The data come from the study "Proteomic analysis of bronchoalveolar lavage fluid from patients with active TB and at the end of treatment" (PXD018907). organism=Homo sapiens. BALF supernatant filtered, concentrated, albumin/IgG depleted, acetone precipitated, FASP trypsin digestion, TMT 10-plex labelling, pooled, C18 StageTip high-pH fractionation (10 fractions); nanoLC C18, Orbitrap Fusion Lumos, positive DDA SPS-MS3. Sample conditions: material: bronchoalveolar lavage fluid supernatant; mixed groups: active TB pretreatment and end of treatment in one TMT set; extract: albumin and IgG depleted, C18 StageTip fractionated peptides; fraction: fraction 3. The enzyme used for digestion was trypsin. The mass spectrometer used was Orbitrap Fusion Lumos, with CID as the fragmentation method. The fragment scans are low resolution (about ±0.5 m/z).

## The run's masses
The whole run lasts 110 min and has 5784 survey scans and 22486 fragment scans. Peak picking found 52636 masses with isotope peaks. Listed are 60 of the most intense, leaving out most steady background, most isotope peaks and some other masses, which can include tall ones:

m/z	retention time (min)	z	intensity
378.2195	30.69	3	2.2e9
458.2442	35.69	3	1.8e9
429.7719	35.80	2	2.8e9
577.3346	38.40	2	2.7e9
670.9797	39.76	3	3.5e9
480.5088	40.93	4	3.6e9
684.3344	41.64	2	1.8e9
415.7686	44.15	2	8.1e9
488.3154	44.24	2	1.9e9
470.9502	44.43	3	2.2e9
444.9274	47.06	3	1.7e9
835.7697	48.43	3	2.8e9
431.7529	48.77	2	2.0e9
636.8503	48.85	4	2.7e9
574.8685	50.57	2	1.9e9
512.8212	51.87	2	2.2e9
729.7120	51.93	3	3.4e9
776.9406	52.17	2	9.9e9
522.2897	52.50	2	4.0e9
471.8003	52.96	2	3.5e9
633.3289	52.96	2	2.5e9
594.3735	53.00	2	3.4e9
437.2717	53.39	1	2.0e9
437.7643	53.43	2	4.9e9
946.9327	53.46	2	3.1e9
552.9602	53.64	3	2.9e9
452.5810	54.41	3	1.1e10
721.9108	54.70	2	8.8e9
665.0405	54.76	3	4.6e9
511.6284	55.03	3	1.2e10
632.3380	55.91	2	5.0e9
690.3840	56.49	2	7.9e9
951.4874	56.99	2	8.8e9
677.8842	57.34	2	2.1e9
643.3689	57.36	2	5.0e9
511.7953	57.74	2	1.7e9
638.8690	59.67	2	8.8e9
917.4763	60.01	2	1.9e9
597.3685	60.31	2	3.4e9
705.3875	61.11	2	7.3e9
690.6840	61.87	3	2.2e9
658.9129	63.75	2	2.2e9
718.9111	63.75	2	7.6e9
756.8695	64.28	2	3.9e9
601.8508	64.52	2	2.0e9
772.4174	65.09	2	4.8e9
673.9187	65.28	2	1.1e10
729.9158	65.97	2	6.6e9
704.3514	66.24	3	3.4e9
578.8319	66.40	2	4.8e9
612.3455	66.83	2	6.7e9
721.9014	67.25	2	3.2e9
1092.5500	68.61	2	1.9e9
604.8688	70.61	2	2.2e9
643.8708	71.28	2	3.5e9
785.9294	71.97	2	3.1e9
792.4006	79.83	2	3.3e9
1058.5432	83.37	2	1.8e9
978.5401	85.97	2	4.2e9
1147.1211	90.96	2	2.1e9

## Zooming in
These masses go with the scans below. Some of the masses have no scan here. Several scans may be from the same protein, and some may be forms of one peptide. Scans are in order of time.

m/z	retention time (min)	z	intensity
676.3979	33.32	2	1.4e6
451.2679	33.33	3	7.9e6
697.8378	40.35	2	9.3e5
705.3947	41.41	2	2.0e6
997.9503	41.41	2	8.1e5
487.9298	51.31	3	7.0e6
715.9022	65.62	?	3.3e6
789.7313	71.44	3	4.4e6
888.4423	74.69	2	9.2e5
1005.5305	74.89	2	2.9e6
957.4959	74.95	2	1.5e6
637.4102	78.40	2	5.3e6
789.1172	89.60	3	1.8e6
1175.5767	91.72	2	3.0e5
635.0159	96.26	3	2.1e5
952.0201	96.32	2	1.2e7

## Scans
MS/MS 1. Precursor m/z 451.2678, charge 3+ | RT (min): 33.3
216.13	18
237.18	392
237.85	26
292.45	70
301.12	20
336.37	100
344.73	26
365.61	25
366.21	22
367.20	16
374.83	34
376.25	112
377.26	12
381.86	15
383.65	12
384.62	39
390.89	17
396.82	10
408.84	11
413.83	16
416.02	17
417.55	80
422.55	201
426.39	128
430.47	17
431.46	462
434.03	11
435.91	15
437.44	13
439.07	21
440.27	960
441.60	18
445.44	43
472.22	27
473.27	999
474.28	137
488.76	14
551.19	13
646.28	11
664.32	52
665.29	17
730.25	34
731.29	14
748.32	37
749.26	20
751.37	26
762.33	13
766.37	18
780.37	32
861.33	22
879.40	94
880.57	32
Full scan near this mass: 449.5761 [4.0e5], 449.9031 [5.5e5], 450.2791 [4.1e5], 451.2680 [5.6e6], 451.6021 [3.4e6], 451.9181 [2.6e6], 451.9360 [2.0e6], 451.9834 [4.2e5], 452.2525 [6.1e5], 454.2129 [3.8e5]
Leading candidate: VNHVTLSQPK[TMT6plex]
Est. probability: 98%
Runners-up: none close
Source protein: Beta-2-microglobulin (B2M, P61769)
Assigned peaks: y2²⁺ 237.18, y4²⁺ 344.73, y1 376.25, y1+i 377.26, b8-H2O²⁺ 431.46, b8²⁺ 440.27, prec-H2O³⁺ 445.44, y2 473.27, y2+i 474.28, b6 664.32, b6+i 665.29, b7 751.37, b8-H2O 861.33, b8 879.40, b8+i 880.57

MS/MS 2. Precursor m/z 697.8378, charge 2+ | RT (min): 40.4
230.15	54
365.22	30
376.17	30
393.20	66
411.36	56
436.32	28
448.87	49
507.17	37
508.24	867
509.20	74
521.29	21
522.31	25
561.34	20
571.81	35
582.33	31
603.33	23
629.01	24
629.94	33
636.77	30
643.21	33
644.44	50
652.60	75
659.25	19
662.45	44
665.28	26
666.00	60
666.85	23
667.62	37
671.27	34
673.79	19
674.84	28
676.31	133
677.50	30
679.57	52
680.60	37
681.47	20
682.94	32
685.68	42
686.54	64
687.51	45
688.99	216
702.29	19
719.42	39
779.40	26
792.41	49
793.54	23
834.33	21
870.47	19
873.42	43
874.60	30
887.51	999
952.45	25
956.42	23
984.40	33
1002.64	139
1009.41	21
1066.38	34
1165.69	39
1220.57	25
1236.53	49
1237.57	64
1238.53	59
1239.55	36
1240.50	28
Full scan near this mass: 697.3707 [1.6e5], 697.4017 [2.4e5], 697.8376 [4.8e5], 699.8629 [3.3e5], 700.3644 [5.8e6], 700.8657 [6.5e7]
Leading candidate: [TMT6plex]-YN[Deamidated]GQVC[Carbamidomethyl]GGPGR
Est. probability: 99%
Runners-up: none close
Source protein: Integrin beta-2 (ITGB2, P05107)
Assigned peaks: a1 365.22, b1 393.20, b2 508.24, b2+i 509.20, y6 603.33, a4 665.28, b4-NH3 676.31, b4-NH3+i 677.50, prec-H2O²⁺ 688.99, y7 702.29, b5 792.41, b5+i 793.54, y9-NH3 870.47, y9 887.51, b6 952.45, y10-H2O 984.40, y10 1002.64, b7 1009.41, b10 1220.57

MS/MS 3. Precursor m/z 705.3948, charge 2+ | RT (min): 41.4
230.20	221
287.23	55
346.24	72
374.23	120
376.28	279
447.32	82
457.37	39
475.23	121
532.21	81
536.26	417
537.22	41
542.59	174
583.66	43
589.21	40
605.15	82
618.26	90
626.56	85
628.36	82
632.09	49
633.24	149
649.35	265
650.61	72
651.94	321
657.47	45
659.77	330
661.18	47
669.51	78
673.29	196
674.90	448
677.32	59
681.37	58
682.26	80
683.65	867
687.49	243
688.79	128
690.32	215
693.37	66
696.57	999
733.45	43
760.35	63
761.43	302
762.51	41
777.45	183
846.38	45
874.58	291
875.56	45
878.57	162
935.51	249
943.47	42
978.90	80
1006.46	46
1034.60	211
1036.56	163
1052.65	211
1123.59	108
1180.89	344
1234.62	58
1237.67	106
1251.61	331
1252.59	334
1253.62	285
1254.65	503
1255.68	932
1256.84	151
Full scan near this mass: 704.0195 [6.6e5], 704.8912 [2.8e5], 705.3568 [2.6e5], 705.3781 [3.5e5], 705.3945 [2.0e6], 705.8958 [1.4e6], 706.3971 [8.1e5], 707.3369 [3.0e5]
Leading candidate: [TMT6plex]-GSTGTQLC[Carbamidomethyl]K[TMT6plex]
Est. probability: 99%
Runners-up: none close
Source protein: Interleukin-18-binding protein (IL18BP, O95998)
Assigned peaks: b1 287.23, a2 346.24, b2 374.23, y1 376.28, a3 447.32, b3-H2O 457.37, b3 475.23, b4 532.21, y2 536.26, y2+i 537.22, b5 633.24, y3 649.35, prec-H2O²⁺ 696.57, a6 733.45, y4-NH3 760.35, b6 761.43, b6+i 762.51, y4 777.45, b7 874.58, b7+i 875.56, y5 878.57, y6 935.51, a8 1006.46, b8 1034.60, y7 1036.56, y8 1123.59

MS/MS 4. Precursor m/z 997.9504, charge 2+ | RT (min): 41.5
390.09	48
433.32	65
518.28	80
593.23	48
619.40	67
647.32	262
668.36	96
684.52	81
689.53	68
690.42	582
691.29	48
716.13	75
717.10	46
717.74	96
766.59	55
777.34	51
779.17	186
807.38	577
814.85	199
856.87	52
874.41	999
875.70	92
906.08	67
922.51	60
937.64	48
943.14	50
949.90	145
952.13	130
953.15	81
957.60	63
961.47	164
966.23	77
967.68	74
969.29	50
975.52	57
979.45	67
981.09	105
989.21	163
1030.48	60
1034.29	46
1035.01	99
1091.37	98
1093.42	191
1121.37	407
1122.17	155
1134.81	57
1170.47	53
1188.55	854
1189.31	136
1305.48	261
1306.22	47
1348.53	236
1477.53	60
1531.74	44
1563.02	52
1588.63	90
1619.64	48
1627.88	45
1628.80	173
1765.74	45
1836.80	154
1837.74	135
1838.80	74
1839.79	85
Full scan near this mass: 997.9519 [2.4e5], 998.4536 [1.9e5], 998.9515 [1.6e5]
Leading candidate: [TMT6plex]-C[Carbamidomethyl]QEC[Carbamidomethyl]PGC[Carbamidomethyl]PSPC[Carbamidomethyl]GK[TMT6plex]
Est. probability: 99%
Runners-up: none close
Source protein: Integrin beta-2 (ITGB2, P05107)
Assigned peaks: b1 390.09, y2 433.32, b2 518.28, y3 593.23, a3 619.40, b3 647.32, y4 690.42, y4+i 691.29, y5 777.34, a4 779.17, b4 807.38, y6 874.41, b6 961.47, prec-H2O²⁺ 989.21, y8 1091.37, a7 1093.42, b7 1121.37, y9-H2O 1170.47, y9 1188.55, b9 1305.48, y10 1348.53, y11 1477.53, y12-NH3 1588.63, b12 1619.64

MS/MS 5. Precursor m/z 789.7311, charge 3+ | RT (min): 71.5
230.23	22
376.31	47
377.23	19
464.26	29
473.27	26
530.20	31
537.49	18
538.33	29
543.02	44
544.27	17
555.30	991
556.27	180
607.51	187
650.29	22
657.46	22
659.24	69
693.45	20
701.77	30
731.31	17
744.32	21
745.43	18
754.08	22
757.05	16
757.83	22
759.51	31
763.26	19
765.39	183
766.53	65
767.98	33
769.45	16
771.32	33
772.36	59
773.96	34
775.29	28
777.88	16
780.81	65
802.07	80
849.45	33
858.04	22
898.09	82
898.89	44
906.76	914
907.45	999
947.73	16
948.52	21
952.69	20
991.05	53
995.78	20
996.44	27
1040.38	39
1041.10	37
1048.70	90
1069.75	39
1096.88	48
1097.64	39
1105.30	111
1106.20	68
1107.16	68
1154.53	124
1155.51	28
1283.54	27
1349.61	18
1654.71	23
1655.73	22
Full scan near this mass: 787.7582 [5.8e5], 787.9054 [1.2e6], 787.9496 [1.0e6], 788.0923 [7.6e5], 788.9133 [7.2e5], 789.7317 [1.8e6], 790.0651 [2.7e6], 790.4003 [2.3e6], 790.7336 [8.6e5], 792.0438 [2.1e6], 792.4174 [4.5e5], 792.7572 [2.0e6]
Leading candidate: [TMT6plex]-FSWDNC[Carbamidomethyl]DEGK[TMT6plex]DPAVIR
Est. probability: 99%
Runners-up: none close
Source protein: Ganglioside GM2 activator (GM2A, P17900)
Assigned peaks: b2 464.26, y5-NH3 538.33, y8²⁺ 543.02, y5 555.30, y5+i 556.27, y9²⁺ 607.51, b3 650.29, b4 765.39, b4+i 766.53, y12²⁺ 802.07, b10²⁺ 849.45, b11-H2O²⁺ 898.09, b11²⁺ 906.76, y14²⁺ 952.69, b13²⁺ 991.05, b7 1154.53, b7+i 1155.51, b8 1283.54

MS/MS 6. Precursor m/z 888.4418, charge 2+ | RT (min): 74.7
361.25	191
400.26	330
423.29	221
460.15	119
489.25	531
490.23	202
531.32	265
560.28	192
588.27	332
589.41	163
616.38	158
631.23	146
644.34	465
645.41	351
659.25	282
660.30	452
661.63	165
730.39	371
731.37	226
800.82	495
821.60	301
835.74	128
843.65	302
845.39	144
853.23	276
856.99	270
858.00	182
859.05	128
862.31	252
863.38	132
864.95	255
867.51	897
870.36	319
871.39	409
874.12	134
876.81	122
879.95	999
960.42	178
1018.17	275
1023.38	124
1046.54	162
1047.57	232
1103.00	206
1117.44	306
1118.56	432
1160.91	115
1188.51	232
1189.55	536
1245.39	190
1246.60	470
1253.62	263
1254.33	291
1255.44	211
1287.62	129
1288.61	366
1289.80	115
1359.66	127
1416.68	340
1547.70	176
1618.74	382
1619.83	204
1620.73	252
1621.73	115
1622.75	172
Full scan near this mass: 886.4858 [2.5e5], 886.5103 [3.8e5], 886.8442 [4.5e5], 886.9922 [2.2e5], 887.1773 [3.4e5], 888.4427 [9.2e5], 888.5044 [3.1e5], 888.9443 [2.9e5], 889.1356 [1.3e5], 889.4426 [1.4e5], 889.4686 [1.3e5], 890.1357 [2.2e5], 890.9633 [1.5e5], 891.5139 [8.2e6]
Leading candidate: [TMT6plex]-MQVAAC[Carbamidomethyl]PEEIGWR
Est. probability: 99%
Runners-up: none close
Source protein: Integrin beta-2 (ITGB2, P05107)
Assigned peaks: b1 or y2 361.25, b2 489.25, b2+i 490.23, y4 531.32, a3 560.28, b3 588.27, b3+i 589.41, a4 631.23, y11²⁺ 644.34, b4 659.25, y5 660.30, b5 730.39, b5+i 731.37, y8 1046.54, y9 1117.44, y10 1188.51, b9 1245.39, y11 1287.62

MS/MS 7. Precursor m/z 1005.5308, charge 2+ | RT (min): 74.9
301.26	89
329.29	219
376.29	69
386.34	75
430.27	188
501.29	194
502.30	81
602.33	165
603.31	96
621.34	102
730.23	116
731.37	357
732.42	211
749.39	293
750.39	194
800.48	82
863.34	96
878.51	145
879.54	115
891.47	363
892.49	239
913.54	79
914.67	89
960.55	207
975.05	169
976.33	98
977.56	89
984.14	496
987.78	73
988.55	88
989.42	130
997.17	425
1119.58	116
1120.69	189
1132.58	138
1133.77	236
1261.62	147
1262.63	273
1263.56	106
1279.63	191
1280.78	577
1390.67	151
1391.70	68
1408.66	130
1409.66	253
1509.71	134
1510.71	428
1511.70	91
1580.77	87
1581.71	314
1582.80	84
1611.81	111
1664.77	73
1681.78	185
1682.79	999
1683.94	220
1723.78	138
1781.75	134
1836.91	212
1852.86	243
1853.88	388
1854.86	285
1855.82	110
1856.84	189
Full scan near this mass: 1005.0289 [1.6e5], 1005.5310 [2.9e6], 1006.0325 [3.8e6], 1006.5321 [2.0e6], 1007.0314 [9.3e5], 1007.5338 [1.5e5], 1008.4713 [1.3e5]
Leading candidate: [TMT6plex]-VTATEC[Carbamidomethyl]IQEQSFVIR
Est. probability: 99%
Runners-up: none close
Source protein: Integrin beta-2 (ITGB2, P05107)
Assigned peaks: a1 301.26, b1 329.29, b2 430.27, b3 501.29, b3+i 502.30, b4 602.33, y5 621.34, b5 731.37, y6 749.39, a6 863.34, y7 878.51, b6 891.47, b6+i 892.49, y8-H2O 988.55, y8-NH3 989.42, y9 1119.58, b8 1132.58, b9 1261.62, y10-NH3 1262.63, y10-NH3+i 1263.56, y10 1279.63, y11-H2O 1390.67, y11 1408.66, y12 1509.71, y13 1580.77, y14-NH3 1664.77, y14 1681.78

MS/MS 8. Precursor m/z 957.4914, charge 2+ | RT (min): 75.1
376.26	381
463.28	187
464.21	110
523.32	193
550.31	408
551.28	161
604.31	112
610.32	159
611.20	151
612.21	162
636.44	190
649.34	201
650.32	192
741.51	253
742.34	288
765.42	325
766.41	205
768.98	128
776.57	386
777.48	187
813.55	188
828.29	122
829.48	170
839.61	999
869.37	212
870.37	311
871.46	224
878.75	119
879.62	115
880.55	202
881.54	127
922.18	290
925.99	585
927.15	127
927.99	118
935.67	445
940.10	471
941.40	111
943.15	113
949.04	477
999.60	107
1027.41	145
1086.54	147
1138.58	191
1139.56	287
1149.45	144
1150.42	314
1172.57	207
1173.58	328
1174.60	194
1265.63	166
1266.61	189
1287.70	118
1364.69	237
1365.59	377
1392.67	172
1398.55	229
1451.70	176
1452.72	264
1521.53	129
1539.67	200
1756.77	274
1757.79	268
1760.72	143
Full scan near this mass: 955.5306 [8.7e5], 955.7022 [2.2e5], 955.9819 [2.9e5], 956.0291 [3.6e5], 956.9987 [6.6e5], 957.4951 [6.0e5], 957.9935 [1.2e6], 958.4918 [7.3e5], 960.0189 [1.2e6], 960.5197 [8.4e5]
Leading candidate: [TMT6plex]-SSLSGDEEDELFK[TMT6plex]
Est. probability: 90%
Runners-up: none close
Source protein: FK506-binding protein 15 (FKBP15, Q5T1M5)
Assigned peaks: y1 or a2 376.26, y2 523.32, b4 604.31, y3 636.44, y4 765.42, y4+i 766.41, b6 776.57, b6+i 777.48, y5 880.55, y5+i 881.54, y7 1138.58, b9 1149.45

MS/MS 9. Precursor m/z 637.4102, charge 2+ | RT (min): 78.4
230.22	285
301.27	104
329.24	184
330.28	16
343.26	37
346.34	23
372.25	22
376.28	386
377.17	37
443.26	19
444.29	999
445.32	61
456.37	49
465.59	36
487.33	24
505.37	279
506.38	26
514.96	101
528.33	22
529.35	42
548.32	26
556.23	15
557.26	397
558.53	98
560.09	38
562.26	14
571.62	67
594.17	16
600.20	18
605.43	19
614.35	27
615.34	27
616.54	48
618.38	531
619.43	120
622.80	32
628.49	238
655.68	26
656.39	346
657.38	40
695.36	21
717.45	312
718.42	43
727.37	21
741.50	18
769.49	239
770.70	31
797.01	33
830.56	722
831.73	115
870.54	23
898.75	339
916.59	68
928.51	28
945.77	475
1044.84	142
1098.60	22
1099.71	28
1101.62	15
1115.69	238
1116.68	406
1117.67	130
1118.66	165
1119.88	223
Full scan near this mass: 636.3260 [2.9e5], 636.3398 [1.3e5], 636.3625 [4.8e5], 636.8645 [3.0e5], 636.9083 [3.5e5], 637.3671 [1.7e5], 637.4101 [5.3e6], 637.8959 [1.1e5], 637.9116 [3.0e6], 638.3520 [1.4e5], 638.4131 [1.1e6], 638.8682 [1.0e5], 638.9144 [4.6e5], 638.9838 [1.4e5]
Leading candidate: [TMT6plex]-VDLVLEK[TMT6plex]
Est. probability: 99%
Runners-up: none close
Source protein: Ganglioside GM2 activator (GM2A, P17900)
Assigned peaks: a1 301.27, b1 329.24, y1 376.28, y1+i 377.17, b2 444.29, b2+i 445.32, y2-H2O 487.33, y2 505.37, y2+i 506.38, a3 529.35, b3 557.26, y3 618.38, y3+i 619.43, prec-H2O²⁺ 628.49, b4 656.39, b4+i 657.38, y4 717.45, y4+i 718.42, b5 769.49, y5 830.56, y5+i 831.73, a6 870.54, b6 898.75, y6-NH3 928.51, y6 945.77

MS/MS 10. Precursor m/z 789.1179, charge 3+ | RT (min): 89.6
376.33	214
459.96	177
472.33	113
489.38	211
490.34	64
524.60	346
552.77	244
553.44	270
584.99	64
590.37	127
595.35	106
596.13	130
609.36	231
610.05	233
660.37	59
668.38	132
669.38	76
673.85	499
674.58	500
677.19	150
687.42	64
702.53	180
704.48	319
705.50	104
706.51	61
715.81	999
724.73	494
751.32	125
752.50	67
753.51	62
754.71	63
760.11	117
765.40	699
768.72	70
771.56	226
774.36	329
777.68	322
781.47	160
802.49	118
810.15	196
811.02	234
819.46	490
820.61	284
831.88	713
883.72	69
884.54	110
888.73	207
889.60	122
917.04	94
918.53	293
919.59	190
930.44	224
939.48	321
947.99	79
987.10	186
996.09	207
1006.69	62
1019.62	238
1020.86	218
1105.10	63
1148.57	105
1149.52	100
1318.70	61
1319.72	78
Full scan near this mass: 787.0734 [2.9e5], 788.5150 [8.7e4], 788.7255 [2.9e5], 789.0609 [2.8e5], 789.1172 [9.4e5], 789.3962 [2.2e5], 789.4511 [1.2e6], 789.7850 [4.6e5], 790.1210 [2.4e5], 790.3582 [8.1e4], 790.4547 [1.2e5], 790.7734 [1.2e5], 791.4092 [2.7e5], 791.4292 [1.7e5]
Leading candidate: [TMT6plex]-LEPVLHEGLETVDNTLK[TMT6plex]
Est. probability: 99%
Runners-up: none close
Source protein: BPI fold-containing family A member 2 (BPIFA2, Q96DR5)
Assigned peaks: y1 376.33, b6²⁺ or y6²⁺ 459.96, b2 472.33, y2 489.38, y2+i 490.34, b7²⁺ 524.60, b8²⁺ 552.77, y3 590.37, b9²⁺ 609.36, y10²⁺ 660.37, b4 668.38, b4+i 669.38, b10²⁺ 673.85, y4-NH3 687.42, y4 704.48, y4+i 705.50, y11²⁺ or b11²⁺ 724.73, b12²⁺ 774.36, b5 781.47, y5-NH3 802.49, y5 819.46, y5+i 820.61, b13²⁺ 831.88, b14²⁺ 888.73, y6 or b6 918.53, b15²⁺ 939.48, y7 1019.62, y8 1148.57, y10 1318.70

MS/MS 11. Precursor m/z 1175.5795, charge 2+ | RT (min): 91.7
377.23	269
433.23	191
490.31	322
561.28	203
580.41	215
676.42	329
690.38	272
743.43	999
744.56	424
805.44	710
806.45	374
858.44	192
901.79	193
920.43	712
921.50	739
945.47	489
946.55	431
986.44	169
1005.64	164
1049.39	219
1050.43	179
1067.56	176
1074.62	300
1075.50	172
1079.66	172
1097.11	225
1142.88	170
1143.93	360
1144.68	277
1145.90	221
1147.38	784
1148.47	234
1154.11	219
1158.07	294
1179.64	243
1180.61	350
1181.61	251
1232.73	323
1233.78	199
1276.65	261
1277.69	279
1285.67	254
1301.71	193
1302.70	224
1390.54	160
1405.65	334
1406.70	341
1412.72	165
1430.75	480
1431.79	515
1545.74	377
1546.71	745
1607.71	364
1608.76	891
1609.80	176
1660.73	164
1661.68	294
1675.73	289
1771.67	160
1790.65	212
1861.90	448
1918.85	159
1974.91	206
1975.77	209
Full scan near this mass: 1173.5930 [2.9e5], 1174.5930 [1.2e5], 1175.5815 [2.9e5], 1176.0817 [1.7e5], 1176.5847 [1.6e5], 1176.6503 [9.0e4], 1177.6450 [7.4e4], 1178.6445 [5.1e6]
Leading candidate: [TMT6plex]-FIAEDDENLESDYFGK[TMT6plex]
Est. probability: 99%
Runners-up: none close
Source protein: Interleukin-18 (IL18, Q14116)
Assigned peaks: b1 377.23, y2 433.23, b2 490.31, b3 561.28, y3 580.41, b4 690.38, y4 743.43, y4+i 744.56, b5 805.44, b5+i 806.45, y5 858.44, b6 920.43, y6 945.47, b7 1049.39, b7+i 1050.43, y7 1074.62, y7+i 1075.50, b9 1276.65, y9 1301.71, b10 1405.65, b10+i 1406.70, y10-H2O 1412.72, y10 1430.75, y10+i 1431.79, y11 1545.74, b12 1607.71, y12 1660.73, b15 1974.91, b15+i 1975.77

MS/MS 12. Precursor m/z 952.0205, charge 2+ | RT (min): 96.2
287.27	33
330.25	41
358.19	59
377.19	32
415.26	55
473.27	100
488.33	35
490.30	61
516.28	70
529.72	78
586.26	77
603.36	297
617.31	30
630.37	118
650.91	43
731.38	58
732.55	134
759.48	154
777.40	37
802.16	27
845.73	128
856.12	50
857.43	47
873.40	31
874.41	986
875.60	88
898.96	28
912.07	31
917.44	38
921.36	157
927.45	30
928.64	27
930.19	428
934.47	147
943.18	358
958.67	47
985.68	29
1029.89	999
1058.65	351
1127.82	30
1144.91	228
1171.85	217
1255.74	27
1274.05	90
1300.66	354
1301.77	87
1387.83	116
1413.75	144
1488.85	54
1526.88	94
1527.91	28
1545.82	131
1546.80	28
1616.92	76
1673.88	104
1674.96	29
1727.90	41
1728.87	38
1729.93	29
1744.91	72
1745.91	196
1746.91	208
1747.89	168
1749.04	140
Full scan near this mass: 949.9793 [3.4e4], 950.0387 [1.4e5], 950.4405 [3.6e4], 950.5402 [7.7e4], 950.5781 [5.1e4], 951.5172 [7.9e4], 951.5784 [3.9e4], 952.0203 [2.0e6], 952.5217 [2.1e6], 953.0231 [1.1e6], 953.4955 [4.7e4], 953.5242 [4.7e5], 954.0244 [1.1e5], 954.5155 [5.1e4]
Leading candidate: [TMT6plex]-GAGTNEDALIEILTTR
Est. probability: 99%
Runners-up: none close
Source protein: Annexin A3 (ANXA3, P12429)
Assigned peaks: b1 287.27, a2 330.25, b2 358.19, y3 377.19, b3 415.26, y4-NH3 473.27, a4 488.33, y4 490.30, b4 516.28, y5 603.36, b5 630.37, a6 731.38, y6 732.55, b6 759.48, y7 845.73, b7-NH3 857.43, b7 874.41, b7+i 875.60, a8 917.44, b8-H2O 927.45, prec-H2O²⁺ 943.18, y8 958.67, y9 1029.89, b9 1058.65, y10-NH3 1127.82, y10 1144.91, b10 1171.85, y11-H2O 1255.74, y11 1274.05, b11 1300.66, b11+i 1301.77, y12 1387.83, b12 1413.75, y13 1488.85, b13 1526.88, y14 1545.82, y14+i 1546.80, y15 1616.92

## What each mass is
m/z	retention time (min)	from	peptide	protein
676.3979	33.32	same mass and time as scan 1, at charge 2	VNHVTLSQPK[TMT6plex]	B2M
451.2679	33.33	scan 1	VNHVTLSQPK[TMT6plex]	B2M
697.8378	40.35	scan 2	[TMT6plex]-YN[Deamidated]GQVC[Carbamidomethyl]GGPGR	ITGB2
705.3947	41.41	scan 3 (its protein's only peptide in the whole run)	[TMT6plex]-GSTGTQLC[Carbamidomethyl]K[TMT6plex]	IL18BP (rests on one peptide)
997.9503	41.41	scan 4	[TMT6plex]-C[Carbamidomethyl]QEC[Carbamidomethyl]PGC[Carbamidomethyl]PSPC[Carbamidomethyl]GK[TMT6plex]	ITGB2
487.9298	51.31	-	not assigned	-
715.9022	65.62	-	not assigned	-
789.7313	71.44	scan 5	[TMT6plex]-FSWDNC[Carbamidomethyl]DEGK[TMT6plex]DPAVIR	GM2A
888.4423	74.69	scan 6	[TMT6plex]-MQVAAC[Carbamidomethyl]PEEIGWR	ITGB2
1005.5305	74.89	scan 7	[TMT6plex]-VTATEC[Carbamidomethyl]IQEQSFVIR	ITGB2
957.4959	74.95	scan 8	[TMT6plex]-SSLSGDEEDELFK[TMT6plex]	FKBP15
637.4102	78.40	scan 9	[TMT6plex]-VDLVLEK[TMT6plex]	GM2A
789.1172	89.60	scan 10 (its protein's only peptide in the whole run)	[TMT6plex]-LEPVLHEGLETVDNTLK[TMT6plex]	BPIFA2 (rests on one peptide)
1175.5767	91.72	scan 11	[TMT6plex]-FIAEDDENLESDYFGK[TMT6plex]	IL18
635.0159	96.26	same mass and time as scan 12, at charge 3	[TMT6plex]-GAGTNEDALIEILTTR	ANXA3
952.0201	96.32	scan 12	[TMT6plex]-GAGTNEDALIEILTTR	ANXA3

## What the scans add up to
- Scans 2, 4, 6 and 7: 4 peptides of Integrin beta-2 (ITGB2, P05107). These scans cover residues 241-253, 415-429, 544-554 and 612-624 of its 769 residues.
- Scans 5 and 9: 2 peptides of Ganglioside GM2 activator (GM2A, P17900). These scans cover residues 34-49 and 82-88 of its 193 residues.